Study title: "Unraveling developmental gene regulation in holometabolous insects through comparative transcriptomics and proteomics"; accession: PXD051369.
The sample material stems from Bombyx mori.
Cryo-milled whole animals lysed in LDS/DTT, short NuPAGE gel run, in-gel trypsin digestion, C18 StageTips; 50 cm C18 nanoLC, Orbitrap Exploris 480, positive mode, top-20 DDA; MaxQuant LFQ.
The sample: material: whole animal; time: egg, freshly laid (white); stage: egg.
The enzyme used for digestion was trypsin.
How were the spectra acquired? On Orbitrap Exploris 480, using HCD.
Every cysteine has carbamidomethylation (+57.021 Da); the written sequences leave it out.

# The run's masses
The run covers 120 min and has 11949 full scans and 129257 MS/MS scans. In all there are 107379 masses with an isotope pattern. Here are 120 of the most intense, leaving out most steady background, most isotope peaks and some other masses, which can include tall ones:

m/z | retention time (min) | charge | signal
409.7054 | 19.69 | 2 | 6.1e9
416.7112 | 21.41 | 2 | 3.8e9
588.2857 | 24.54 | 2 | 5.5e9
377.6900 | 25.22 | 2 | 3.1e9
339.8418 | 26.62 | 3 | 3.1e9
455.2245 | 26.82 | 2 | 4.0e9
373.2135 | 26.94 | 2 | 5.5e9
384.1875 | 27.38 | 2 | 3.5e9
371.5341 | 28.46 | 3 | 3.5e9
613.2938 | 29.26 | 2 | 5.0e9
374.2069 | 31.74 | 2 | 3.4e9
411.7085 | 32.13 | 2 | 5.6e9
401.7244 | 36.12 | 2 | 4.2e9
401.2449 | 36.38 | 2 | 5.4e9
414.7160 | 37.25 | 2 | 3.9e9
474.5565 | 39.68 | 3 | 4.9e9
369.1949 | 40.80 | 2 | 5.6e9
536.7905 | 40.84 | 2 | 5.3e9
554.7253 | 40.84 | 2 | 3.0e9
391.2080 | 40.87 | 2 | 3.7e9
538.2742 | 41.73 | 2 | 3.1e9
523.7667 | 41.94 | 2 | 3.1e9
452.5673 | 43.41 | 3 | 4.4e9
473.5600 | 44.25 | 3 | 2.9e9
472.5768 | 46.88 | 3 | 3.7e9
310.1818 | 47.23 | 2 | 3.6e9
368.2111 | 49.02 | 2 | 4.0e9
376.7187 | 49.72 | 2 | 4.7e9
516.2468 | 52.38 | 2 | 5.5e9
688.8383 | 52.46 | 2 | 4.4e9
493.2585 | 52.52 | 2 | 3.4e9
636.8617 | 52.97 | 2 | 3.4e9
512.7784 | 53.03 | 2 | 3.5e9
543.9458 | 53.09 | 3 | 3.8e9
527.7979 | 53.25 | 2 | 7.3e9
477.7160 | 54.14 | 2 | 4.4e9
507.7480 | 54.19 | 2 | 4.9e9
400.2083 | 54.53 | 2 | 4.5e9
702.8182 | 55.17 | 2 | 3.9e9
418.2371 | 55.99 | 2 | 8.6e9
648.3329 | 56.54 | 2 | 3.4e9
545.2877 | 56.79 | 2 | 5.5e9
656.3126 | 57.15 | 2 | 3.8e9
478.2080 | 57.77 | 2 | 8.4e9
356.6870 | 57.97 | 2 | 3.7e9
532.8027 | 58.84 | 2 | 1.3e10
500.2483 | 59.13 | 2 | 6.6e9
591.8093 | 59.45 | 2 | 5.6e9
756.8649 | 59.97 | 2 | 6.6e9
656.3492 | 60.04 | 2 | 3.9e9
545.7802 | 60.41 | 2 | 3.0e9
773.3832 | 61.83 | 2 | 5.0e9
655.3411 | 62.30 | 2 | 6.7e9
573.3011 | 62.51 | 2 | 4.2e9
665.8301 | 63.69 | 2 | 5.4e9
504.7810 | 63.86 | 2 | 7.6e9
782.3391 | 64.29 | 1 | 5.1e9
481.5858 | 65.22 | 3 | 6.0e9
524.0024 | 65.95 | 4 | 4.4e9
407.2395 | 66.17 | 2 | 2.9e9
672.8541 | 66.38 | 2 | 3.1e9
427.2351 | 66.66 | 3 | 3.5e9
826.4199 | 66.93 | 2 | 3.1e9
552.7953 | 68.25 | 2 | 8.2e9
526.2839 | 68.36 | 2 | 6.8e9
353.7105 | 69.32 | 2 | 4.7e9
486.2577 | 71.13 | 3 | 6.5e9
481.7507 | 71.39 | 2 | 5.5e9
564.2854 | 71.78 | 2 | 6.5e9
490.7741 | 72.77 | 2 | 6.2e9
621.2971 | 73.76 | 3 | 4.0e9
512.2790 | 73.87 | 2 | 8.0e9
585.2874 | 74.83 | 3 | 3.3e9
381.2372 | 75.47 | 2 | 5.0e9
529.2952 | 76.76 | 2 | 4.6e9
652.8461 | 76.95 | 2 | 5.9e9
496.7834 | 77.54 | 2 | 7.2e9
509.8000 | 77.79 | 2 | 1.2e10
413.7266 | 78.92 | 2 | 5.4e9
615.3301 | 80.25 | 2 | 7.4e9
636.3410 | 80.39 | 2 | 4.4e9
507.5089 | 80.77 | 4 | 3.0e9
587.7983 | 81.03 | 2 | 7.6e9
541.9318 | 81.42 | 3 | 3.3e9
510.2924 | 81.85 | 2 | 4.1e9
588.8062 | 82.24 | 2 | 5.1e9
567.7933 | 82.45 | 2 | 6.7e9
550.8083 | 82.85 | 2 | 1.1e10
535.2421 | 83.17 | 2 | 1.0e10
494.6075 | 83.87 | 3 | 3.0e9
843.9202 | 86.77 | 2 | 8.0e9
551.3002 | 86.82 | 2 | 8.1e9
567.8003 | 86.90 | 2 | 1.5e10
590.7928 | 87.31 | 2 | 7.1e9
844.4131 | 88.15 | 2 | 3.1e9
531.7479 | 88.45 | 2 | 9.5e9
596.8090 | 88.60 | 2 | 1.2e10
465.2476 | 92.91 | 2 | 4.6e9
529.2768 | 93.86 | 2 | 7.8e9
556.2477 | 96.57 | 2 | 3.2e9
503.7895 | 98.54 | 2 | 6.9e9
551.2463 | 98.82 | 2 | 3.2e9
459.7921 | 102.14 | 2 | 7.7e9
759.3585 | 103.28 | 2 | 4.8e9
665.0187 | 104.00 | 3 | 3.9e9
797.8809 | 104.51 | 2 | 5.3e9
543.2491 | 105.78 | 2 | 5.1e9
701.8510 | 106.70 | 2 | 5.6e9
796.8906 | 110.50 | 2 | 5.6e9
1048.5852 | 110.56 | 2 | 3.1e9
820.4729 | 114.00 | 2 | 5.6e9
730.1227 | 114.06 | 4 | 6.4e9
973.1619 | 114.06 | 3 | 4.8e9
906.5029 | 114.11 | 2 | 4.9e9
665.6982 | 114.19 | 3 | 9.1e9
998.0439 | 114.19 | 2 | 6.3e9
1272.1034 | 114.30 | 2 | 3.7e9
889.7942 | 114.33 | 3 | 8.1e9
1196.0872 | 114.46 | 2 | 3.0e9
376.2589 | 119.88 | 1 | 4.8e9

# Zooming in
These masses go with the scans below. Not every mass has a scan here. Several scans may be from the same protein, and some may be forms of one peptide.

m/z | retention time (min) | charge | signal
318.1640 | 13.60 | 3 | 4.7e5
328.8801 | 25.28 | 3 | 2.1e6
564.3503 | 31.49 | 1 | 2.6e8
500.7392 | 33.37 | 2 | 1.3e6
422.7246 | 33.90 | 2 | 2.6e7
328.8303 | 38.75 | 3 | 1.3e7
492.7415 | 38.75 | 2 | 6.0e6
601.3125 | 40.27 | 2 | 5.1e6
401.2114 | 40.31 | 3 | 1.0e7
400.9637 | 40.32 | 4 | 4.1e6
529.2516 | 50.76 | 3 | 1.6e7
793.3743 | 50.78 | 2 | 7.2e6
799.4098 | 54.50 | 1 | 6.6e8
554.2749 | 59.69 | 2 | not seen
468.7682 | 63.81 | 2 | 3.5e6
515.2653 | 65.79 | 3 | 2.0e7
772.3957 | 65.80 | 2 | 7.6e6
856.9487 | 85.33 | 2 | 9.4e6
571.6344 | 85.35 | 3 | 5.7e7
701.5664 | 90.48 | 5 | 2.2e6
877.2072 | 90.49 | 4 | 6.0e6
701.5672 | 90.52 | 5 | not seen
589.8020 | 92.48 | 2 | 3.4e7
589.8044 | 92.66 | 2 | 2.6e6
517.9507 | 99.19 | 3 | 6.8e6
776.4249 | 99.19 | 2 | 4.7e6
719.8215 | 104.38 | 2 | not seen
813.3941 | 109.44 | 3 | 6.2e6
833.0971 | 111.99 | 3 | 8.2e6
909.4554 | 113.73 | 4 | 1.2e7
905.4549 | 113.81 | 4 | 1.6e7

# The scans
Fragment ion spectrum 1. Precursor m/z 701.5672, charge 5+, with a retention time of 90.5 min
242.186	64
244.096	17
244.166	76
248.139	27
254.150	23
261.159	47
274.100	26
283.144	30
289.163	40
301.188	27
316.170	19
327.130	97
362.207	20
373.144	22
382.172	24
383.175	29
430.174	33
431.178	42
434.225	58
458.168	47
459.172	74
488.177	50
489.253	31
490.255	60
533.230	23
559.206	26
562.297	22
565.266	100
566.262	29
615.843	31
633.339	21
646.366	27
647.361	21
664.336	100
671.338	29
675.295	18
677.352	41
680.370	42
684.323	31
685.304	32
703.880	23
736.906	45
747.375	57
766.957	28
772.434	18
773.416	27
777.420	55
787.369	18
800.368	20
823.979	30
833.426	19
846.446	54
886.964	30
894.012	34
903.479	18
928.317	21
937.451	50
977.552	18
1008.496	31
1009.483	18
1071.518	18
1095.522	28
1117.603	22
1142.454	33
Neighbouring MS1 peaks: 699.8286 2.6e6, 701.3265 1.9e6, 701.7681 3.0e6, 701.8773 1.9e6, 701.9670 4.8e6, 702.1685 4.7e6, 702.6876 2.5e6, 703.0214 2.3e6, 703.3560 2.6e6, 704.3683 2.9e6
Hits:
1. LKPAFIKPHGTVTAANASFLTDGASACLVMSEAK	probable
From: acetyl-CoA C-acyltransferase (A0A8R2R375)
Annotation: 242.186 -> b2 | 244.096 -> DGA internal | 362.207 -> FLT internal | 434.225 -> y4 | 565.266 -> y5 | 664.336 -> y6 | 766.957 -> b15++ | 777.420 -> y7 | 823.979 -> b16++ | 894.012 -> b18-H2O++ | 937.451 -> y8 | 1008.496 -> y9 | 1095.522 -> y10

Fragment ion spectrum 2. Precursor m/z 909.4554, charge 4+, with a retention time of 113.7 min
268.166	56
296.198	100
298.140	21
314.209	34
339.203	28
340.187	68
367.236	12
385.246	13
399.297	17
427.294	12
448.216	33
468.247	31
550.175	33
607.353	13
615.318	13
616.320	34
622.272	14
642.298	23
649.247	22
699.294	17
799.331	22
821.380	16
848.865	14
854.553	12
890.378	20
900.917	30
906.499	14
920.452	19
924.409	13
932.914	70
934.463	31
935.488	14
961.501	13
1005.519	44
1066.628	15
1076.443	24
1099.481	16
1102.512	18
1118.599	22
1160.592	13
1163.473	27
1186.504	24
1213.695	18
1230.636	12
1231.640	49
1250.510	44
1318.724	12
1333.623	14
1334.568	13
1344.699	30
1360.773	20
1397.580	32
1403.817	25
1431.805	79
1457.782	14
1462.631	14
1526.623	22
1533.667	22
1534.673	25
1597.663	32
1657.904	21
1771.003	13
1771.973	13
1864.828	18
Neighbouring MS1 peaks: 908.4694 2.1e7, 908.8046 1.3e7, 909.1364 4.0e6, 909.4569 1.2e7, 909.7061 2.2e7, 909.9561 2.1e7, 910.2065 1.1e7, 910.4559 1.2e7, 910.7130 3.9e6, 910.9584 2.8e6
Hits:
1. LSLIASIRPDFFAPELPAVAEFSSGETM[+15.9949]GHSADR	confident
From: acetyl-CoA C-acyltransferase (A0A8R2R375)
Annotation: 268.166 -> PAV internal | 296.198 -> b3-H2O | 298.140 -> APE internal | 314.209 -> b3 | 339.203 -> PAVA internal | 340.187 -> PEL internal | 385.246 -> SLIA internal | 399.297 -> a4 | 427.294 -> b4 | 448.216 -> y4 | 468.247 -> PAVAE internal | 607.353 -> b11++ | 615.318 -> PAVAEF internal | 622.272 -> y18+++ | 642.298 -> y6 | 699.294 -> y13++ | 799.331 -> y15++ | 848.865 -> y16++ | 854.553 -> b8 | 890.378 -> y8 | 900.917 -> y18-CH4SO++ | 924.409 -> y18-NH3++ | 932.914 -> y18++ | 1066.628 -> b10 | 1076.443 -> y10 | 1099.481 -> y11-CH4SO | 1102.512 -> y21++ | 1163.473 -> y11 | 1213.695 -> b11 | 1250.510 -> y12 | 1360.773 -> b12 | 1397.580 -> y13 | 1403.817 -> a13 | 1431.805 -> b13 | 1462.631 -> y14-CH4SO | 1526.623 -> y14 | 1533.667 -> y15-CH4SO | 1534.673 -> y15-CH4SO isotope | 1597.663 -> y15 | 1657.904 -> b15 | 1771.003 -> b16 | 1864.828 -> y18

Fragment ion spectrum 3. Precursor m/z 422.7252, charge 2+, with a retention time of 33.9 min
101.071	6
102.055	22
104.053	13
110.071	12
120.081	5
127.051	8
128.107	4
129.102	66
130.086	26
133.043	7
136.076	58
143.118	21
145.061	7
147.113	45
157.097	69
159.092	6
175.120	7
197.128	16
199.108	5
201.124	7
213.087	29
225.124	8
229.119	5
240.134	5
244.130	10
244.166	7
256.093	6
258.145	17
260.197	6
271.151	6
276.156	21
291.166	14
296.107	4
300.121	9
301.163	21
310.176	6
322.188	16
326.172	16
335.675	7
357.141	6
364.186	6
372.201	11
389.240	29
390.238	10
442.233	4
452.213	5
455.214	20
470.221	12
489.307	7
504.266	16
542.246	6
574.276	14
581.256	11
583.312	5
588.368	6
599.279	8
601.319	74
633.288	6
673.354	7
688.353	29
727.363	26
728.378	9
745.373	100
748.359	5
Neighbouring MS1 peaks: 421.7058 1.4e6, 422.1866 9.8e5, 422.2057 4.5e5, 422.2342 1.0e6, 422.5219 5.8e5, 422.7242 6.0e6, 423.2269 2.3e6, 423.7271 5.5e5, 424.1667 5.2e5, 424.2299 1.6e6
Hits:
1. VGSPDLEK	confident
From: acetyl-CoA C-acyltransferase (A0A8R2R375)
Annotation: 102.055 -> imm(E) | 127.051 -> GS-H2O internal | 129.102 -> a2 | 130.086 -> y1-NH3 | 145.061 -> GS internal | 147.113 -> y1 | 157.097 -> b2 | 201.124 -> DL-CO internal | 213.087 -> PD internal | 229.119 -> DL internal | 244.130 -> b3 | 258.145 -> y2-H2O | 276.156 -> y2 | 300.121 -> SPD internal | 301.163 -> y5++ | 326.172 -> PDL internal | 335.675 -> y6-H2O++ | 357.141 -> GSPD internal | 364.186 -> y7-H2O++ | 389.240 -> y3 | 455.214 -> PDLE internal | 504.266 -> y4 | 583.312 -> y5-H2O | 601.319 -> y5 | 688.353 -> y6 | 727.363 -> y7-H2O | 745.373 -> y7

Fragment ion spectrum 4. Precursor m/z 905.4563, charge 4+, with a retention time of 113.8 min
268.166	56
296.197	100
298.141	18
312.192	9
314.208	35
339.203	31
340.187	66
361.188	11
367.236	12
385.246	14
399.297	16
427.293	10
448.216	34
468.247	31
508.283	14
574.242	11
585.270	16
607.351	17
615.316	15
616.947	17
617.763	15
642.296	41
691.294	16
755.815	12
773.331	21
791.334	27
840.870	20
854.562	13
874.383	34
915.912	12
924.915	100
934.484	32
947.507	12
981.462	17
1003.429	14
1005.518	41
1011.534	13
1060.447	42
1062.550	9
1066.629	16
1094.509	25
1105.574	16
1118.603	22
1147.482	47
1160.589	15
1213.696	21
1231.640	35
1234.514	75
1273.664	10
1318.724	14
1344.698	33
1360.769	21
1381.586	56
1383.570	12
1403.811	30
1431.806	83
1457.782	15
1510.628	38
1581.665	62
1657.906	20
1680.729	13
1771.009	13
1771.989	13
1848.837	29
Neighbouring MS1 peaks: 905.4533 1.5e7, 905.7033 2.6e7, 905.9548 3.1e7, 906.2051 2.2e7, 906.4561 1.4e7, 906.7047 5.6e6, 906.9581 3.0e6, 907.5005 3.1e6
Against scan 2, the neutral mass is about 16.00 Da lighter. The peaks in common include scan 2's b11, b11++, b12, b13, b15, b16, y4 and y6. Moved by the same mass: scan 2's y8 to 874.383, y10 to 1060.447, y11 to 1147.482, y12 to 1234.514, y13 to 1381.586.
Hits:
1. LSLIASIRPDFFAPELPAVAEFSSGETMGHSADR	confident
From: acetyl-CoA C-acyltransferase (A0A8R2R375)
Annotation: 268.166 -> PAV internal | 296.197 -> b3-H2O | 298.141 -> APE internal | 314.208 -> b3 | 339.203 -> PAVA internal | 340.187 -> PEL internal | 361.188 -> y3 | 385.246 -> SLIA internal | 399.297 -> a4 | 427.293 -> b4 | 448.216 -> y4 | 468.247 -> PAVAE internal | 574.242 -> y11++ | 585.270 -> y5 | 607.351 -> b11++ | 615.316 -> PAVAEF internal | 616.947 -> y18+++ | 617.763 -> y12++ | 642.296 -> y6 | 691.294 -> y13++ | 755.815 -> y14++ | 773.331 -> y7 | 791.334 -> y15++ | 840.870 -> y16++ | 854.562 -> b8 | 874.383 -> y8 | 915.912 -> y18-H2O++ | 924.915 -> y18++ | 981.462 -> y19++ | 1003.429 -> y9 | 1060.447 -> y10 | 1066.629 -> b10 | 1094.509 -> y21++ | 1147.482 -> y11 | 1213.696 -> b11 | 1234.514 -> y12 | 1360.769 -> b12 | 1381.586 -> y13 | 1403.811 -> a13 | 1431.806 -> b13 | 1510.628 -> y14 | 1581.665 -> y15 | 1657.906 -> b15 | 1680.729 -> y16 | 1771.009 -> b16 | 1848.837 -> y18

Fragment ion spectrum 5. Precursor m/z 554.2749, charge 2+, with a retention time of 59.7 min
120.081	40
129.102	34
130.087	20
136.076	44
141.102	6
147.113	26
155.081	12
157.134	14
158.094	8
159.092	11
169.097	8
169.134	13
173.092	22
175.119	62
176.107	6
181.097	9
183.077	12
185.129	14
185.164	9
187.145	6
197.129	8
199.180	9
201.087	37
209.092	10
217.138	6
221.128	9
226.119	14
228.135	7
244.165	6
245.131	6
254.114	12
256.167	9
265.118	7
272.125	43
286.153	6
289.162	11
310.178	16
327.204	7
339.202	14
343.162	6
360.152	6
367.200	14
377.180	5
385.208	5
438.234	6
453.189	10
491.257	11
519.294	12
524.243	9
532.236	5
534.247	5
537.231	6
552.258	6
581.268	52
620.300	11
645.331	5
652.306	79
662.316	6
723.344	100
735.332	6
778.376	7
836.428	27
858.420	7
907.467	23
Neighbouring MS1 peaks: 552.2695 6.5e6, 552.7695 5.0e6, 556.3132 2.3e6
Hits:
1. EAALAAGFSDR	confident
From: acetyl-CoA C-acyltransferase (A0A8R2R375)
Annotation: 120.081 -> imm(F) | 157.134 -> AL-CO internal | 158.094 -> y1-NH3 | 173.092 -> a2 | 175.119 -> y1 | 183.077 -> b2-H2O | 185.129 -> AL internal | 201.087 -> b2 | 254.114 -> b3-H2O | 256.167 -> AAL internal | 272.125 -> b3 | 327.204 -> AALA internal | 360.152 -> y3-NH3 | 367.200 -> b4-H2O | 377.180 -> y3 | 385.208 -> b4 | 438.234 -> b5-H2O | 524.243 -> y4 | 581.268 -> y5 | 652.306 -> y6 | 723.344 -> y7 | 836.428 -> y8 | 907.467 -> y9

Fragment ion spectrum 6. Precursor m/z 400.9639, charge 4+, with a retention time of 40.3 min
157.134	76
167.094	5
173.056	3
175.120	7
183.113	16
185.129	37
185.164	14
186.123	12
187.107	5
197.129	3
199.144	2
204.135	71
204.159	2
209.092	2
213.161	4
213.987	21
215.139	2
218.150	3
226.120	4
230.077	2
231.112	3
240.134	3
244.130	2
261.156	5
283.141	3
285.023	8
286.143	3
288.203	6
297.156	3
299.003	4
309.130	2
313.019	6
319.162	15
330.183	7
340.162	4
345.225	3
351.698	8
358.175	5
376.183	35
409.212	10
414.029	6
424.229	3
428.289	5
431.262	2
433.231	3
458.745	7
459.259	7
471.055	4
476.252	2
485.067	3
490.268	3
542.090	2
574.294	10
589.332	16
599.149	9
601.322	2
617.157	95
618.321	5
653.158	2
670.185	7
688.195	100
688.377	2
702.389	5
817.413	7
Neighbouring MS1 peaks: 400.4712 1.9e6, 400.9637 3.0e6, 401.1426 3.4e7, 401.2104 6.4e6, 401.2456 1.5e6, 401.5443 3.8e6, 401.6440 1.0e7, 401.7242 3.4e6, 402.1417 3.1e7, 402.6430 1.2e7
Hits:
1. VDGKDGLVDKDNGIR	probable
From: acetyl-CoA C-acyltransferase (A0A8R2R375)
Annotation: 175.120 -> y1 | 187.107 -> a2 | 244.130 -> a3 | 288.203 -> y2 | 345.225 -> y3 | 351.698 -> y6++ | 409.212 -> y7++ | 458.745 -> y8++ | 574.294 -> y5 | 702.389 -> y6 | 817.413 -> y7

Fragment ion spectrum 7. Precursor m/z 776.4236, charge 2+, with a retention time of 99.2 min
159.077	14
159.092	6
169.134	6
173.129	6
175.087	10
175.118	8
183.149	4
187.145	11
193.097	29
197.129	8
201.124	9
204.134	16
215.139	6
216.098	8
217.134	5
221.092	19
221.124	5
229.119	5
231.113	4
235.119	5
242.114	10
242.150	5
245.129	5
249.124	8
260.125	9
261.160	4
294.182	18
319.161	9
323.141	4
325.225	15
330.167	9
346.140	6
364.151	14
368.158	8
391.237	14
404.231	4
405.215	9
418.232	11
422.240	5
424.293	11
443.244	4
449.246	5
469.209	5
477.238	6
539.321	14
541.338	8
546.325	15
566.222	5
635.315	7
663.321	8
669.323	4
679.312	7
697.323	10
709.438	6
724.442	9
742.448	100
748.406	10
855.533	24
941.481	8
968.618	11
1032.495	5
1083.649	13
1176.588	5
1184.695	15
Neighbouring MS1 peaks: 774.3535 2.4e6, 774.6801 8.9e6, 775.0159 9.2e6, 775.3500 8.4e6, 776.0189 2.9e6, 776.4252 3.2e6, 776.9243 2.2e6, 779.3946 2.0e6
Hits:
1. GYFTDLIPVKVDGK	confident
From: acetyl-CoA C-acyltransferase (A0A8R2R375)
Annotation: 169.134 -> PV-CO internal | 193.097 -> a2 | 197.129 -> PV internal | 201.124 -> DL-CO internal | 204.134 -> y2 | 221.092 -> b2 | 229.119 -> DL internal | 231.113 -> FT-H2O internal | 249.124 -> FT internal | 319.161 -> y3 | 325.225 -> PVK internal | 330.167 -> TDL internal | 346.140 -> FTD-H2O internal | 364.151 -> FTD internal | 368.158 -> b3 | 418.232 -> y4 | 424.293 -> PVKV internal | 469.209 -> b4 | 477.238 -> FTDL internal | 539.321 -> PVKVD internal | 546.325 -> y5 | 566.222 -> b5-H2O | 669.323 -> a6 | 679.312 -> b6-H2O | 697.323 -> b6 | 724.442 -> y7-H2O | 742.448 -> y7 | 855.533 -> y8 | 968.618 -> y9 | 1083.649 -> y10 | 1184.695 -> y11

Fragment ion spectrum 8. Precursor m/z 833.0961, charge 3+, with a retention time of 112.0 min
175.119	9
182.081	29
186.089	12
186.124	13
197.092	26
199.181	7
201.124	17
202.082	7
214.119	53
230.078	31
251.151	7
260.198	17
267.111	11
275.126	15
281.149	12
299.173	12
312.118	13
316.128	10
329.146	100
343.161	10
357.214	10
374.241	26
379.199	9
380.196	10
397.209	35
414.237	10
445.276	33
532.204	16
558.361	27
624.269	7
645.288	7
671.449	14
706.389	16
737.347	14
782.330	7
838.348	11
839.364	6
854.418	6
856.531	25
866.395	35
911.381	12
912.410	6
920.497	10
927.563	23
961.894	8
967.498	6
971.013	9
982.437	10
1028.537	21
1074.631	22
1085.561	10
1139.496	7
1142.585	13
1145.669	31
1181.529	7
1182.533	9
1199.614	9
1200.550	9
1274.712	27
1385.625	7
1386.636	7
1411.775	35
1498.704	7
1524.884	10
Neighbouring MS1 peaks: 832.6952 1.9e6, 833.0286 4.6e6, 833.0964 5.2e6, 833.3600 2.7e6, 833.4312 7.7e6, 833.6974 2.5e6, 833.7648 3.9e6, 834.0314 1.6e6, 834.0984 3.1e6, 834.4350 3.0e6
Hits:
1. VNDIDTWEIHEAFAGQILANLK	confident
From: acetyl-CoA C-acyltransferase (A0A8R2R375)
Annotation: 186.089 -> GQ internal | 186.124 -> a2 | 197.092 -> b2-NH3 | 202.082 -> ND-CO internal | 214.119 -> b2 | 230.078 -> ND internal | 251.151 -> IH internal | 260.198 -> y2 | 267.111 -> HE internal | 299.173 -> GQI internal | 312.118 -> b3-NH3 | 316.128 -> WE internal | 329.146 -> b3 | 343.161 -> NDI internal | 357.214 -> y3-NH3 | 374.241 -> y3 | 380.196 -> EIH internal | 445.276 -> y4 | 532.204 -> DTWE internal | 558.361 -> y5 | 671.449 -> y6 | 706.389 -> y13++ | 856.531 -> y8 | 920.497 -> y16++ | 927.563 -> y9 | 971.013 -> y17++ | 1028.537 -> y18++ | 1074.631 -> y10 | 1142.585 -> y20++ | 1145.669 -> y11 | 1199.614 -> y21++ | 1274.712 -> y12 | 1411.775 -> y13

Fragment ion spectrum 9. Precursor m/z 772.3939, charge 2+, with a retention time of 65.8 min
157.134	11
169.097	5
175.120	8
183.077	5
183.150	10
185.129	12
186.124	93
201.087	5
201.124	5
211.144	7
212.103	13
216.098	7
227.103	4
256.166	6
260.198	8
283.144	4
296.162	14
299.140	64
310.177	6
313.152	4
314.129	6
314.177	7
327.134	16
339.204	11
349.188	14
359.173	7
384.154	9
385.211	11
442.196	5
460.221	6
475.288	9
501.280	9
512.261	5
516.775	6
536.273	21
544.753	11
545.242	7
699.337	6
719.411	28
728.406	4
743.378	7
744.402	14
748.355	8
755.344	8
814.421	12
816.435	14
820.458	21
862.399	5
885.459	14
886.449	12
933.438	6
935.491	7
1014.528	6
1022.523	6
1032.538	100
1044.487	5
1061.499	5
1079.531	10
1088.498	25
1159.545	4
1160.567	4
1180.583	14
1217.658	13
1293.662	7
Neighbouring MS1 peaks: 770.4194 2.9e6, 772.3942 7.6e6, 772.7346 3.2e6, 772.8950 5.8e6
Hits:
1. YYGKPDTPFSQLK	confident
From: Mitochondrial ATP synthase F chain (A0A8R2AQH8)
Annotation: 260.198 -> y2 | 299.140 -> a2 | 327.134 -> b2 | 349.188 -> YGK internal | 384.154 -> b3 | 460.221 -> PFSQ internal | 475.288 -> y4 | 516.775 -> y9++ | 699.337 -> b12++ | 719.411 -> y6 | 820.458 -> y7 | 935.491 -> y8 | 1014.528 -> y9-H2O | 1032.538 -> y9 | 1217.658 -> y11

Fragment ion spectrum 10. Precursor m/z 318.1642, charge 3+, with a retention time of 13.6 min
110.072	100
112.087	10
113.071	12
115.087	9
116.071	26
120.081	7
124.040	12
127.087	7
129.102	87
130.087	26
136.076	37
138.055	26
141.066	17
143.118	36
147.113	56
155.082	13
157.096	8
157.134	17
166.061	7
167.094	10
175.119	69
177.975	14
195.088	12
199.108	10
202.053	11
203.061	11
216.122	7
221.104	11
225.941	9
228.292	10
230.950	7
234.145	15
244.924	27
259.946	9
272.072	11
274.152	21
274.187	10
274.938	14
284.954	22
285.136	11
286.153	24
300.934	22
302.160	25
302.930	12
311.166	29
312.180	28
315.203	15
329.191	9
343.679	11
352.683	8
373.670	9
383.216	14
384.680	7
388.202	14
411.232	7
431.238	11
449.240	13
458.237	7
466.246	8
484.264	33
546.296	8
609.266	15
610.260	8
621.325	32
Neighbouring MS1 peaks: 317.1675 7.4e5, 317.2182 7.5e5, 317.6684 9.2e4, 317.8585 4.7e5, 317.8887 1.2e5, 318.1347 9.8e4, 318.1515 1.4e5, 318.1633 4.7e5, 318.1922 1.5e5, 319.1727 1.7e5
Hits:
1. LAM[+15.9949]HTAHR	confident
From: acetyl-CoA C-acyltransferase (A0A8R2R375)
Annotation: 110.072 -> imm(H) | 112.087 -> imm(R-NH3) | 157.134 -> a2 | 175.119 -> y1 | 302.160 -> y5-H2O++ | 311.166 -> y5++ | 312.180 -> y2 | 352.683 -> y6-CH4SO++ | 383.216 -> y3 | 384.680 -> y6++ | 466.246 -> y4-H2O | 484.264 -> y4 | 621.325 -> y5

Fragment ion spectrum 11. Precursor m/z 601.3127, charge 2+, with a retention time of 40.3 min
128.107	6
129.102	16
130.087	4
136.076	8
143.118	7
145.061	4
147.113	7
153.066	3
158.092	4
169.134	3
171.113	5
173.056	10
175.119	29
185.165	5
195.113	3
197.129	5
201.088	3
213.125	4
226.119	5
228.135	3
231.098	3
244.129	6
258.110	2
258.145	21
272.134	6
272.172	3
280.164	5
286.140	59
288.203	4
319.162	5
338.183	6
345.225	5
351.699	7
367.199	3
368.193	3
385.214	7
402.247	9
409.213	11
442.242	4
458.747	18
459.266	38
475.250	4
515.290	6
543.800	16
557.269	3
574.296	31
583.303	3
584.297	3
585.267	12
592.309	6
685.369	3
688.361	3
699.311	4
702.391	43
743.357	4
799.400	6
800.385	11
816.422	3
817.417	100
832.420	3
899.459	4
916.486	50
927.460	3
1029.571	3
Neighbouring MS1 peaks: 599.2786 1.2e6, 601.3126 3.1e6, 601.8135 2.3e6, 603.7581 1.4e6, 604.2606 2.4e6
Against scan 6, this peptide measures about 399.22 Da lighter. Shared peaks include scan 6's y2, y3, y5, y6, y6++, y7, y7++ and y8++.
Hits:
1. DGLVDKDNGIR	confident
From: acetyl-CoA C-acyltransferase (A0A8R2R375)
Annotation: 143.118 -> GL-CO internal | 145.061 -> a2 | 158.092 -> y1-NH3 | 171.113 -> GL internal | 173.056 -> b2 | 175.119 -> y1 | 244.129 -> DK internal | 258.145 -> a3 | 286.140 -> b3 | 288.203 -> y2 | 345.225 -> y3 | 351.699 -> y6++ | 367.199 -> b4-H2O | 409.213 -> y7++ | 442.242 -> y4-NH3 | 458.747 -> y8++ | 459.266 -> y4 | 515.290 -> y9++ | 543.800 -> y10++ | 557.269 -> y5-NH3 | 574.296 -> y5 | 592.309 -> precursor-H2O++ | 685.369 -> y6-NH3 | 702.391 -> y6 | 743.357 -> b7 | 799.400 -> y7-H2O | 800.385 -> y7-NH3 | 817.417 -> y7 | 899.459 -> y8-NH3 | 916.486 -> y8 | 1029.571 -> y9

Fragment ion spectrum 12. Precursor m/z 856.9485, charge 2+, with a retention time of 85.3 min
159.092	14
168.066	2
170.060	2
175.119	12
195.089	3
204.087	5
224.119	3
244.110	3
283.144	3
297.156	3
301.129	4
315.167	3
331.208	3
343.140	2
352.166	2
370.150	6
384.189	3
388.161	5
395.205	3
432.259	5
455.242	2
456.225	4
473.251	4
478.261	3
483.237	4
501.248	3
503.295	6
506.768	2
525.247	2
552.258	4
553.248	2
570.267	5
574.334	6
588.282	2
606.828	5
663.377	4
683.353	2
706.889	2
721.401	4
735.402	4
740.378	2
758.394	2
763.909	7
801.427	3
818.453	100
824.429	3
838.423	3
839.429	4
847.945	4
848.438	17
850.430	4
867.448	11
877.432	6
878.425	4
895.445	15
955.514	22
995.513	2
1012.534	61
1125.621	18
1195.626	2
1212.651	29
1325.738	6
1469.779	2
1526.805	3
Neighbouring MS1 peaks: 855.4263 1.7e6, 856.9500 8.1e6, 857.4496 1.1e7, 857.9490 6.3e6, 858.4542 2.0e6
Hits:
1. WGGSLSIGHPFAATGVR	confident
From: acetyl-CoA C-acyltransferase (A0A8R2R375)
Annotation: 159.092 -> imm(W) | 175.119 -> y1 | 195.089 -> GH internal | 244.110 -> b2 | 301.129 -> b3 | 315.167 -> GGSL internal | 331.208 -> y3 | 370.150 -> b4-H2O | 388.161 -> b4 | 395.205 -> SIGH internal | 432.259 -> y4 | 473.251 -> a5 | 478.261 -> y9++ | 483.237 -> b5-H2O | 501.248 -> b5 | 503.295 -> y5 | 506.768 -> y10++ | 570.267 -> b6-H2O | 574.334 -> y6 | 588.282 -> b6 | 606.828 -> y12++ | 663.377 -> y13++ | 683.353 -> b7-H2O | 706.889 -> y14++ | 721.401 -> y7 | 735.402 -> y15++ | 740.378 -> b8-H2O | 758.394 -> b8 | 763.909 -> y16++ | 801.427 -> y8-NH3 | 818.453 -> y8 | 847.945 -> precursor-H2O++ | 848.438 -> precursor-NH3++ | 867.448 -> a9 | 877.432 -> b9-H2O | 895.445 -> b9 | 955.514 -> y9 | 995.513 -> y10-NH3 | 1012.534 -> y10 | 1125.621 -> y11 | 1195.626 -> y12-NH3 | 1212.651 -> y12 | 1325.738 -> y13 | 1469.779 -> y15 | 1526.805 -> y16

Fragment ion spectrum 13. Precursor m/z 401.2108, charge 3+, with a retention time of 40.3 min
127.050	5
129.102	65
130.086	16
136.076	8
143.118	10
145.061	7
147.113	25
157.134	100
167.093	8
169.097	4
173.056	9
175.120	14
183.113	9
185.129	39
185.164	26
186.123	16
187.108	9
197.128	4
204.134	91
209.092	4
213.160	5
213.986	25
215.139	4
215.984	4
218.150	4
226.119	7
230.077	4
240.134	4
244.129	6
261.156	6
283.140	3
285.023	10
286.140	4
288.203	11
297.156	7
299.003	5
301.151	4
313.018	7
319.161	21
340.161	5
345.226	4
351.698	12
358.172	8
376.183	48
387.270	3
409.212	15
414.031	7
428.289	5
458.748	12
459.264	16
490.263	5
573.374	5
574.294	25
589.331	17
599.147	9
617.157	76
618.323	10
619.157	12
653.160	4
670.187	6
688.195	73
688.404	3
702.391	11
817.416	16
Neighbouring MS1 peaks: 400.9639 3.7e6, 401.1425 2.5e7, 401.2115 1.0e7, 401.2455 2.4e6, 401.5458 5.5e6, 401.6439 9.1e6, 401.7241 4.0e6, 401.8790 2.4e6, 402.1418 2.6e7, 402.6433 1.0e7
The same neutral mass as scan 11, in a different charge state and at about the same time. Recurring here: scan 11's y3, y4, y5, y6, y6++, y7, y7++ and y8++.
Hits:
1. DGLVDKDNGIR	confident
From: acetyl-CoA C-acyltransferase (A0A8R2R375)
Annotation: 145.061 -> a2 | 173.056 -> b2 | 175.120 -> y1 | 286.140 -> b3 | 288.203 -> y2 | 345.226 -> y3 | 351.698 -> y6++ | 409.212 -> y7++ | 458.748 -> y8++ | 459.264 -> y4 | 574.294 -> y5 | 702.391 -> y6 | 817.416 -> y7

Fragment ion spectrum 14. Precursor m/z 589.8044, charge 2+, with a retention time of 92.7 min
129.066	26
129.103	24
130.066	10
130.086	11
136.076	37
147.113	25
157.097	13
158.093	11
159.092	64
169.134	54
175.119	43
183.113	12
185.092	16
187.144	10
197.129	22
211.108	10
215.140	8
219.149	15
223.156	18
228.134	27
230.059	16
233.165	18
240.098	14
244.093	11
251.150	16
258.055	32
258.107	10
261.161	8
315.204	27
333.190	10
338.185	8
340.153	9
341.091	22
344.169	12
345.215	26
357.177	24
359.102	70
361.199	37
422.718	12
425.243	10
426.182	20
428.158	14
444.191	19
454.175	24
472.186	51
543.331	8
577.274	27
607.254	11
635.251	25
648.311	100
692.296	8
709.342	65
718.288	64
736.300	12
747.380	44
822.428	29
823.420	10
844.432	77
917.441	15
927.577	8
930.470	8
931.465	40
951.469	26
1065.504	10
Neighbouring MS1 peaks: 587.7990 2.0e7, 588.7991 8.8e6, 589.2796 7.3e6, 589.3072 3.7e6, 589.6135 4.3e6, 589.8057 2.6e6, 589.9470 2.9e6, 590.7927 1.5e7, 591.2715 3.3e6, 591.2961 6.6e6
Hits:
1. LNEIGSWFGR	confident
From: Mitochondrial ATP synthase F chain (A0A8R2AQH8)
Annotation: 158.093 -> y1-NH3 | 159.092 -> imm(W) | 175.119 -> y1 | 211.108 -> b2-NH3 | 228.134 -> b2 | 340.153 -> b3-NH3 | 357.177 -> b3 | 361.199 -> y3-H2O | 709.342 -> y6 | 822.428 -> y7 | 951.469 -> y8 | 1065.504 -> y9

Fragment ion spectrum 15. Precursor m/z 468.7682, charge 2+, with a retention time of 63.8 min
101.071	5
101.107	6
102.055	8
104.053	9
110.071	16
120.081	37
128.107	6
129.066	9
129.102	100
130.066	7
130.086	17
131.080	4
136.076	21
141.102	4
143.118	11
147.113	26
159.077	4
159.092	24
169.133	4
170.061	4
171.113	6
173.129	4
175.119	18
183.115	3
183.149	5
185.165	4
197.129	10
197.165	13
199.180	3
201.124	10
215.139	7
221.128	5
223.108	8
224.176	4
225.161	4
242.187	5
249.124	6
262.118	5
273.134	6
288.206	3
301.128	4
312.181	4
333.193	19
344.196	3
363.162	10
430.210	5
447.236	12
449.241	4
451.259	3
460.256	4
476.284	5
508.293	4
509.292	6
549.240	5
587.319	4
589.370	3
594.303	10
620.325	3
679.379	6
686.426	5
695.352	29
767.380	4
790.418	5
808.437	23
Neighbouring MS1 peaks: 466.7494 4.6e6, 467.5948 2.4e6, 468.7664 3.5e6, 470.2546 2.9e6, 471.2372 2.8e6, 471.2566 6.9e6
Hits:
1. KLTFNWK	confident
From: ATP synthase protein 8 (mt:ATPase8, Q9ME79)
Annotation: 101.107 -> a1 | 120.081 -> imm(F) | 129.102 -> y1-H2O | 130.086 -> y1-NH3 | 147.113 -> y1 | 159.092 -> imm(W) | 224.176 -> b2-H2O | 225.161 -> b2-NH3 | 242.187 -> b2 | 333.193 -> y2 | 430.210 -> y3-NH3 | 447.236 -> y3 | 460.256 -> precursor-NH3++ | 587.319 -> b5-NH3 | 594.303 -> y4 | 695.352 -> y5 | 790.418 -> b6 | 808.437 -> y6

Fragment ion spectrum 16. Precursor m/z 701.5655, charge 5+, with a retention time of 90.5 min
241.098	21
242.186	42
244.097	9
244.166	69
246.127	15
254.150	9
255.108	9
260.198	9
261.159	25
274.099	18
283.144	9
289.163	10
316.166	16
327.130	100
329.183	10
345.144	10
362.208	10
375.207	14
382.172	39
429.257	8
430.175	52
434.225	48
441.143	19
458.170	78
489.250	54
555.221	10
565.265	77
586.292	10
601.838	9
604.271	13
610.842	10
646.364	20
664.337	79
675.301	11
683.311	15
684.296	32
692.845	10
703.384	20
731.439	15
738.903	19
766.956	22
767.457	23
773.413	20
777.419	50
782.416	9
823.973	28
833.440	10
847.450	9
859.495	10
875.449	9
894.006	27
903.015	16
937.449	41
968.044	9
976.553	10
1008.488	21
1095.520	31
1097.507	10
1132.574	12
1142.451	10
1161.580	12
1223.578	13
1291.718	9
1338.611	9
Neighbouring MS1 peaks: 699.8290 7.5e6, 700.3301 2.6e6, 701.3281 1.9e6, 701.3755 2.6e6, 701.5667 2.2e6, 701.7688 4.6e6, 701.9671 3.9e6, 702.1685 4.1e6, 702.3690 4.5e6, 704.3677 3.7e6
Same precursor as scan 1 and at about the same time. The peaks in common include that scan's b16++, y4, y5, y6, y7, y8, y9 and y10.
Hits:
1. LKPAFIKPHGTVTAANASFLTDGASACLVMSEAK	probable
From: acetyl-CoA C-acyltransferase (A0A8R2R375)
Annotation: 242.186 -> b2 | 316.166 -> PAF internal | 329.183 -> y3-H2O | 345.144 -> TDGA internal | 362.208 -> FLT internal | 434.225 -> y4 | 565.265 -> y5 | 664.337 -> y6 | 731.439 -> b14++ | 766.956 -> b15++ | 767.457 -> b15++ isotope | 777.419 -> y7 | 823.973 -> b16++ | 859.495 -> b17++ | 894.006 -> b18-H2O++ | 903.015 -> b18++ | 937.449 -> y8 | 976.553 -> b19++ | 1008.488 -> y9 | 1095.520 -> y10 | 1223.578 -> y12 | 1338.611 -> y13

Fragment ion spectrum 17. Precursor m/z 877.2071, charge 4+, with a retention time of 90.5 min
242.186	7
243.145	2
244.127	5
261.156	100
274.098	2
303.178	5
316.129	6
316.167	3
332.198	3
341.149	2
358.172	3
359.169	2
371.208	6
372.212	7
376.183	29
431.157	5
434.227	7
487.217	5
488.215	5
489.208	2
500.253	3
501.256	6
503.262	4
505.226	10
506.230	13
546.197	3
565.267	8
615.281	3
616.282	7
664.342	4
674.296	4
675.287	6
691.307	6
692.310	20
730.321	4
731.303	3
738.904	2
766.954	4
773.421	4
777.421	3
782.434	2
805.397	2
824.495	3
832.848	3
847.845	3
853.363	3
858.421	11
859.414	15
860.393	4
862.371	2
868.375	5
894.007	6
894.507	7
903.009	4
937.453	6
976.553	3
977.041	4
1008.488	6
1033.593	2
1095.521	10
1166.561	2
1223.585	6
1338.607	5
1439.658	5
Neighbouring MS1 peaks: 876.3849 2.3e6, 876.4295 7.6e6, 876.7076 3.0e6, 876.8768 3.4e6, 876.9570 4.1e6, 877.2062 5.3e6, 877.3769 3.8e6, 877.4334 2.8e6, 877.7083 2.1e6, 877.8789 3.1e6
Hits:
1. LKPAFIKPHGTVTAANASFLTDGASACLVMSEAK at M+2	probable
From: acetyl-CoA C-acyltransferase (A0A8R2R375)
Annotation: 242.186 -> b2 | 316.167 -> PAF internal | 332.198 -> AFI internal | 358.172 -> TAAN internal | 434.227 -> y4 | 565.267 -> y5 | 664.342 -> y6 | 766.954 -> b15++ | 777.421 -> y7 | 894.007 -> b18-H2O++ | 894.507 -> b18-H2O++ isotope | 903.009 -> b18++ | 937.453 -> y8 | 976.553 -> b19++ | 1008.488 -> y9 | 1095.521 -> y10 | 1166.561 -> y11 | 1223.585 -> y12 | 1338.607 -> y13 | 1439.658 -> y14

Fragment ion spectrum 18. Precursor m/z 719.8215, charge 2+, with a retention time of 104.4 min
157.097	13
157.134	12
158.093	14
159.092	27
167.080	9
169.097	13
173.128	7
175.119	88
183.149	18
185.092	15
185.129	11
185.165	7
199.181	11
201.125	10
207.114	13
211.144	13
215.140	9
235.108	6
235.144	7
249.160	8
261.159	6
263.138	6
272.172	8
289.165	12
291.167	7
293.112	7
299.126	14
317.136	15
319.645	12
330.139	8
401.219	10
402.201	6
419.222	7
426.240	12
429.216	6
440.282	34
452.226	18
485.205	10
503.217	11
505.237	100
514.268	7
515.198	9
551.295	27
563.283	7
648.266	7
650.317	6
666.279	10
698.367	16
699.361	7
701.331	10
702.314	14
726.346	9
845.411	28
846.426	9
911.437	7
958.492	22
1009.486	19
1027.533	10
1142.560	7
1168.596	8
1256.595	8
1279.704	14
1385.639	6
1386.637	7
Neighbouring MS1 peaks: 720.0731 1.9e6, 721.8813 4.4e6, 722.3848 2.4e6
Hits: unknown

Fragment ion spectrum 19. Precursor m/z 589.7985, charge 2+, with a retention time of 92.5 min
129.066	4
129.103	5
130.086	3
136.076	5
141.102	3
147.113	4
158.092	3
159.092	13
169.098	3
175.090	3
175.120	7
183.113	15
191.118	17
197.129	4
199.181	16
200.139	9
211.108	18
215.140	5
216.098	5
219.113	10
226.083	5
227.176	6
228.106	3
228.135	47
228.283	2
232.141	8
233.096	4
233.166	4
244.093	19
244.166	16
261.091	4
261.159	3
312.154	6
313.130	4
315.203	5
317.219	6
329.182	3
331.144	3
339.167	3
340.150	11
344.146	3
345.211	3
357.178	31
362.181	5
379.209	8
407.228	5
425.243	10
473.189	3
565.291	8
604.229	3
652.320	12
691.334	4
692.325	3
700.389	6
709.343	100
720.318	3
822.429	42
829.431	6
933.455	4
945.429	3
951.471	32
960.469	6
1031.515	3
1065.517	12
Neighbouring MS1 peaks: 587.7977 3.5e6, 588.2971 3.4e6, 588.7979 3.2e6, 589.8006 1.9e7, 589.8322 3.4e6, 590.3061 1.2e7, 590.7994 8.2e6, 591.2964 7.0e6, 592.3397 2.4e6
The same precursor as scan 14 and at about the same time. Shared peaks include that scan's b2, b3, y1, y6, y7, y8 and y9.
Hits:
1. LNEIGSWFGR	probable
From: Mitochondrial ATP synthase F chain (A0A8R2AQH8)
Annotation: 158.092 -> y1-NH3 | 159.092 -> imm(W) | 175.120 -> y1 | 200.139 -> a2 | 211.108 -> b2-NH3 | 216.098 -> NE-CO internal | 226.083 -> NE-H2O internal | 228.135 -> b2 | 232.141 -> y2 | 244.093 -> NE internal | 313.130 -> GSW-H2O internal | 329.182 -> a3 | 331.144 -> GSW internal | 339.167 -> b3-H2O | 340.150 -> b3-NH3 | 357.178 -> b3 | 362.181 -> y3-NH3 | 379.209 -> y3 | 565.291 -> y4 | 652.320 -> y5 | 691.334 -> y6-H2O | 709.343 -> y6 | 822.429 -> y7 | 933.455 -> y8-H2O | 951.471 -> y8 | 1065.517 -> y9
Another precursor seems to contribute: FAMELDDLPK (2+, m/z 589.79): 147.113 -> y1 | 219.113 -> b2 | 244.166 -> y2 | 700.389 -> y6 | 829.431 -> y7 | 960.469 -> y8 | 1031.515 -> y9

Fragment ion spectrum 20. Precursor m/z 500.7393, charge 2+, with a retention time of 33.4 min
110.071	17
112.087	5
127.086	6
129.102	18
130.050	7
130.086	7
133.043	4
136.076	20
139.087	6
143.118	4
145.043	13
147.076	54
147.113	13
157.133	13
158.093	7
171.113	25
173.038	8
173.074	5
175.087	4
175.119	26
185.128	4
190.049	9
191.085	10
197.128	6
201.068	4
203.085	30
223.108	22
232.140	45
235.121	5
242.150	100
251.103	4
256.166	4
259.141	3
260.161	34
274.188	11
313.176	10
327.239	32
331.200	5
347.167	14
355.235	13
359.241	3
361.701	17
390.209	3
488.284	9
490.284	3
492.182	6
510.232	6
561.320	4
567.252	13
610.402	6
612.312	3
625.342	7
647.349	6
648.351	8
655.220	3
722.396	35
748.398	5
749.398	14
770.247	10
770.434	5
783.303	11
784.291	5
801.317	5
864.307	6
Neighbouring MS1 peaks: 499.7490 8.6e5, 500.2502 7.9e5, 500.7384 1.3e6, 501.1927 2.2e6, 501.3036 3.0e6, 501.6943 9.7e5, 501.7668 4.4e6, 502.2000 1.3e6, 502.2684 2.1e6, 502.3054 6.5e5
Hits:
1. M[+15.9949]MPHELAR	likely
2. MM[+15.9949]PHELAR	unlikely
These differ only in where the modification sits.
From: acetyl-CoA C-acyltransferase (A0A8R2R375)
Annotation (first sequence): 110.071 -> imm(H) | 112.087 -> imm(R-NH3) | 158.093 -> y1-NH3 | 175.119 -> y1 | 313.176 -> y5++ | 359.241 -> y3 | 361.701 -> y6++ | 488.284 -> y4 | 625.342 -> y5 | 722.396 -> y6

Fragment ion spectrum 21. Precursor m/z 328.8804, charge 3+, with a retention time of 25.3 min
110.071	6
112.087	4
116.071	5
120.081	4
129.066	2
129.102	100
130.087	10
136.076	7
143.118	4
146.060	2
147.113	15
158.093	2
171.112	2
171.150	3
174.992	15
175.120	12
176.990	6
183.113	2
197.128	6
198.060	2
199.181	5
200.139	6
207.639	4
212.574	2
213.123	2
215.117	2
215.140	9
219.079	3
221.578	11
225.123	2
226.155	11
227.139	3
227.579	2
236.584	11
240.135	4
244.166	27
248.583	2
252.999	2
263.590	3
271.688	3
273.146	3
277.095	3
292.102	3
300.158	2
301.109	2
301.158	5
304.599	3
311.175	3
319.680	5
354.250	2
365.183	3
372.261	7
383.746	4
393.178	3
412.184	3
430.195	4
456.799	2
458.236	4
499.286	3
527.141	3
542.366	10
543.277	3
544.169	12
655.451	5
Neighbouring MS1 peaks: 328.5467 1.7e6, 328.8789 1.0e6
Hits:
1. AKELGLKPK at M+1	confident
From: acetyl-CoA C-acyltransferase (A0A8R2R375)
Annotation: 129.102 -> y1-H2O | 130.087 -> y1-NH3 | 147.113 -> y1 | 183.113 -> b2-NH3 | 200.139 -> b2 | 213.123 -> b4-NH3++ | 226.155 -> y2-H2O | 227.139 -> y2-NH3 | 244.166 -> y2 | 271.688 -> y5++ | 300.158 -> ELG internal | 311.175 -> b3-H2O | 354.250 -> y3-H2O | 372.261 -> y3 | 383.746 -> y7-H2O++ | 456.799 -> y8++ | 499.286 -> b5 | 542.366 -> y5 | 655.451 -> y6

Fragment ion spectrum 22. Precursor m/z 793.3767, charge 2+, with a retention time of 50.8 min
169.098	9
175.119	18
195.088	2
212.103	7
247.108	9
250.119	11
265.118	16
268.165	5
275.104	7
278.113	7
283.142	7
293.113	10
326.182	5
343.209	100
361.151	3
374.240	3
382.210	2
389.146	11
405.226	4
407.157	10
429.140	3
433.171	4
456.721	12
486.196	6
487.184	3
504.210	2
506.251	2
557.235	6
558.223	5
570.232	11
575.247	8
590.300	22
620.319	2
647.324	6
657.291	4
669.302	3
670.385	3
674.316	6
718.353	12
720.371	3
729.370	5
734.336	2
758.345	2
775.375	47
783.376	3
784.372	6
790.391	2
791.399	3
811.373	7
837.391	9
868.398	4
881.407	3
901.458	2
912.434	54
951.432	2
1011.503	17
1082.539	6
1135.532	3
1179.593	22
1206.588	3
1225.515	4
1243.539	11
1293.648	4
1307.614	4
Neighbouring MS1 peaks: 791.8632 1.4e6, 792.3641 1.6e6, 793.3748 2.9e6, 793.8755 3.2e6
Hits:
1. EYNPAVHGPYDPAR	confident
From: Mitochondrial ATP synthase F chain (A0A8R2AQH8)
Annotation: 169.098 -> PA internal | 175.119 -> y1 | 195.088 -> HG internal | 212.103 -> NP internal | 250.119 -> YN-CO internal | 265.118 -> a2 | 268.165 -> PAV internal | 275.104 -> b2-H2O | 278.113 -> YN internal | 283.142 -> NPA internal | 293.113 -> b2 | 326.182 -> y3-NH3 | 343.209 -> y3 | 382.210 -> NPAV internal | 389.146 -> b3-H2O | 405.226 -> PAVH internal | 407.157 -> b3 | 433.171 -> GPYD internal | 456.721 -> y8++ | 486.196 -> b4-H2O | 487.184 -> b4-NH3 | 504.210 -> b4 | 506.251 -> y9++ | 557.235 -> b5-H2O | 558.223 -> b5-NH3 | 575.247 -> b5 | 590.300 -> y11++ | 647.324 -> y12++ | 657.291 -> b6-NH3 | 674.316 -> b6 | 718.353 -> y6 | 758.345 -> y7-NH3 | 775.375 -> y7 | 783.376 -> a7 | 784.372 -> precursor-H2O++ | 811.373 -> b7 | 868.398 -> b8 | 912.434 -> y8 | 1011.503 -> y9 | 1082.539 -> y10 | 1179.593 -> y11 | 1243.539 -> b11 | 1293.648 -> y12

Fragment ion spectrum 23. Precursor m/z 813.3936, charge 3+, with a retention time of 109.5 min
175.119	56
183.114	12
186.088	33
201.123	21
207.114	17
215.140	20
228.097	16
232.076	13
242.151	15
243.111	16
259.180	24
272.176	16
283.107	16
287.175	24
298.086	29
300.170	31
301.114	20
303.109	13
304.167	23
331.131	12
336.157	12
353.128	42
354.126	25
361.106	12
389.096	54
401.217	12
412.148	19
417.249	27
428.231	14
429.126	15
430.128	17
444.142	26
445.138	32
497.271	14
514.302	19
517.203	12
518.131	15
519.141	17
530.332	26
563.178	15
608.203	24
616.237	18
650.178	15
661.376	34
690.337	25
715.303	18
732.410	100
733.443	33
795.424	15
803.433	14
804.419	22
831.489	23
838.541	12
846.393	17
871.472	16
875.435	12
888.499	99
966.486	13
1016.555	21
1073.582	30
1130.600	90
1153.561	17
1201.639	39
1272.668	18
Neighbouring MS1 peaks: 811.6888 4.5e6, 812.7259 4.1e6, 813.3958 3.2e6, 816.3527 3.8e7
Hits:
1. EDGQFGVISACAAGGQGVAMLLER at M+2	confident
From: acetyl-CoA C-acyltransferase (A0A8R2R375)
Annotation: 175.119 -> y1 | 183.114 -> IS-H2O internal | 186.088 -> GQ internal | 201.123 -> IS internal | 232.076 -> AC internal | 243.111 -> GGQ internal | 301.114 -> DGQ internal | 304.167 -> y2 | 412.148 -> b4-H2O | 417.249 -> y3 | 530.332 -> y4 | 616.237 -> b6-H2O | 661.376 -> y5 | 715.303 -> b7-H2O | 732.410 -> y6 | 831.489 -> y7 | 846.393 -> b8 | 871.472 -> y8-NH3 | 888.499 -> y8 | 1016.555 -> y9 | 1073.582 -> y10 | 1130.600 -> y11 | 1201.639 -> y12 | 1272.668 -> y13

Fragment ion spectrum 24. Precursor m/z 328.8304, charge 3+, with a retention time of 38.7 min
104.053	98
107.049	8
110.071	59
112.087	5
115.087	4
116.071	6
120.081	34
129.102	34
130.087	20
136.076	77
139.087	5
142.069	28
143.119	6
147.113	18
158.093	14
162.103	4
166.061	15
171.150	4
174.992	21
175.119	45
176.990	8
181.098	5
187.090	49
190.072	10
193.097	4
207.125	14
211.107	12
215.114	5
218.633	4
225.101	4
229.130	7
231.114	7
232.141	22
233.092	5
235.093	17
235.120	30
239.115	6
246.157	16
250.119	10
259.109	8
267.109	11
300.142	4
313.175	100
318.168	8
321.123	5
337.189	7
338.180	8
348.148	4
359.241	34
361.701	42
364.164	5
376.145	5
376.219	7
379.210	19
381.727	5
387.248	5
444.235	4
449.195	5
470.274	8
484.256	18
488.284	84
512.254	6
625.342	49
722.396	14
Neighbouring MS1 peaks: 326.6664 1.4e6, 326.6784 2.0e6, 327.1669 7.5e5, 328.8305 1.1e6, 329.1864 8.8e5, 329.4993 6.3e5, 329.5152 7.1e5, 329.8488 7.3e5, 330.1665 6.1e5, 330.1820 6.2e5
Hits:
1. MMPHELAR	confident
From: acetyl-CoA C-acyltransferase (A0A8R2R375)
Annotation: 104.053 -> imm(M) | 110.071 -> imm(H) | 112.087 -> imm(R-NH3) | 158.093 -> y1-NH3 | 175.119 -> y1 | 207.125 -> PH-CO internal | 229.130 -> y2-NH3 | 235.093 -> a2 | 235.120 -> PH internal | 239.115 -> HE-CO internal | 246.157 -> y2 | 267.109 -> HE internal | 313.175 -> y5++ | 359.241 -> y3 | 361.701 -> y6++ | 364.164 -> PHE internal | 470.274 -> y4-H2O | 488.284 -> y4 | 625.342 -> y5 | 722.396 -> y6

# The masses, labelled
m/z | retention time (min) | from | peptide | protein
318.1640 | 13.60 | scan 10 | LAM[+15.9949]HTAHR | acetyl-CoA C-acyltransferase (A0A8R2R375)
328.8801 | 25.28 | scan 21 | AKELGLKPK at M+1 | acetyl-CoA C-acyltransferase (A0A8R2R375)
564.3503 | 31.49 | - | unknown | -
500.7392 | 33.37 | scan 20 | M[+15.9949]MPHELAR (site uncertain) | acetyl-CoA C-acyltransferase (A0A8R2R375)
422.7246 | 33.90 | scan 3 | VGSPDLEK | acetyl-CoA C-acyltransferase (A0A8R2R375)
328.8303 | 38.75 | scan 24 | MMPHELAR | acetyl-CoA C-acyltransferase (A0A8R2R375)
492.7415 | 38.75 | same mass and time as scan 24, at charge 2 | MMPHELAR | acetyl-CoA C-acyltransferase (A0A8R2R375)
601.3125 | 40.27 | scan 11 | DGLVDKDNGIR | acetyl-CoA C-acyltransferase (A0A8R2R375)
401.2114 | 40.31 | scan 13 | DGLVDKDNGIR | acetyl-CoA C-acyltransferase (A0A8R2R375)
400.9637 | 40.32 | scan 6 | VDGKDGLVDKDNGIR | acetyl-CoA C-acyltransferase (A0A8R2R375)
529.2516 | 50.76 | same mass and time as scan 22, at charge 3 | EYNPAVHGPYDPAR | Mitochondrial ATP synthase F chain (A0A8R2AQH8)
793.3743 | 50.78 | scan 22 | EYNPAVHGPYDPAR | Mitochondrial ATP synthase F chain (A0A8R2AQH8)
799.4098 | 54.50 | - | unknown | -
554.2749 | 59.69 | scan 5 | EAALAAGFSDR | acetyl-CoA C-acyltransferase (A0A8R2R375)
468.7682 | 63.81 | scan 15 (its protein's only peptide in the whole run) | KLTFNWK | mt:ATPase8 (rests on one peptide)
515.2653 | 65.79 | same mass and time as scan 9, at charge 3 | YYGKPDTPFSQLK | Mitochondrial ATP synthase F chain (A0A8R2AQH8)
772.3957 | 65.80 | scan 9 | YYGKPDTPFSQLK | Mitochondrial ATP synthase F chain (A0A8R2AQH8)
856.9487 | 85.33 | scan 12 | WGGSLSIGHPFAATGVR | acetyl-CoA C-acyltransferase (A0A8R2R375)
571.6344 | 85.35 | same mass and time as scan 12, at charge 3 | WGGSLSIGHPFAATGVR | acetyl-CoA C-acyltransferase (A0A8R2R375)
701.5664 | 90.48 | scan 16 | LKPAFIKPHGTVTAANASFLTDGASACLVMSEAK | acetyl-CoA C-acyltransferase (A0A8R2R375)
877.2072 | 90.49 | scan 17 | LKPAFIKPHGTVTAANASFLTDGASACLVMSEAK at M+2 | acetyl-CoA C-acyltransferase (A0A8R2R375)
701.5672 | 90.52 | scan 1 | LKPAFIKPHGTVTAANASFLTDGASACLVMSEAK | acetyl-CoA C-acyltransferase (A0A8R2R375)
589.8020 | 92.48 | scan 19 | LNEIGSWFGR | Mitochondrial ATP synthase F chain (A0A8R2AQH8)
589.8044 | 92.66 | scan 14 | LNEIGSWFGR | Mitochondrial ATP synthase F chain (A0A8R2AQH8)
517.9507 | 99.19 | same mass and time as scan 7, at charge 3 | GYFTDLIPVKVDGK | acetyl-CoA C-acyltransferase (A0A8R2R375)
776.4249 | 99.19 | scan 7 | GYFTDLIPVKVDGK | acetyl-CoA C-acyltransferase (A0A8R2R375)
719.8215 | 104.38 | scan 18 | unknown | -
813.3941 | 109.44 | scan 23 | EDGQFGVISACAAGGQGVAMLLER at M+2 | acetyl-CoA C-acyltransferase (A0A8R2R375)
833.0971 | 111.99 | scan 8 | VNDIDTWEIHEAFAGQILANLK | acetyl-CoA C-acyltransferase (A0A8R2R375)
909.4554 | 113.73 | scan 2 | LSLIASIRPDFFAPELPAVAEFSSGETM[+15.9949]GHSADR | acetyl-CoA C-acyltransferase (A0A8R2R375)
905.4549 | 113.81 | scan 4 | LSLIASIRPDFFAPELPAVAEFSSGETMGHSADR | acetyl-CoA C-acyltransferase (A0A8R2R375)

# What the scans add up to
- Scans 1, 2, 3, 4, 5, 6, 7, 8, 10, 11, 12, 13, 16, 17, 20, 21, 23 and 24: 13 peptides of acetyl-CoA C-acyltransferase (A0A8R2R375). These scans cover residues 68-75, 112-122, 190-223, 253-277, 287-329, 365-386, 404-411, 415-439 and 443-466 of its 473 residues.
- Scans 9, 14, 19 and 22: 3 peptides of Mitochondrial ATP synthase F chain (A0A8R2AQH8). These scans cover residues 9-45 of its 107 residues.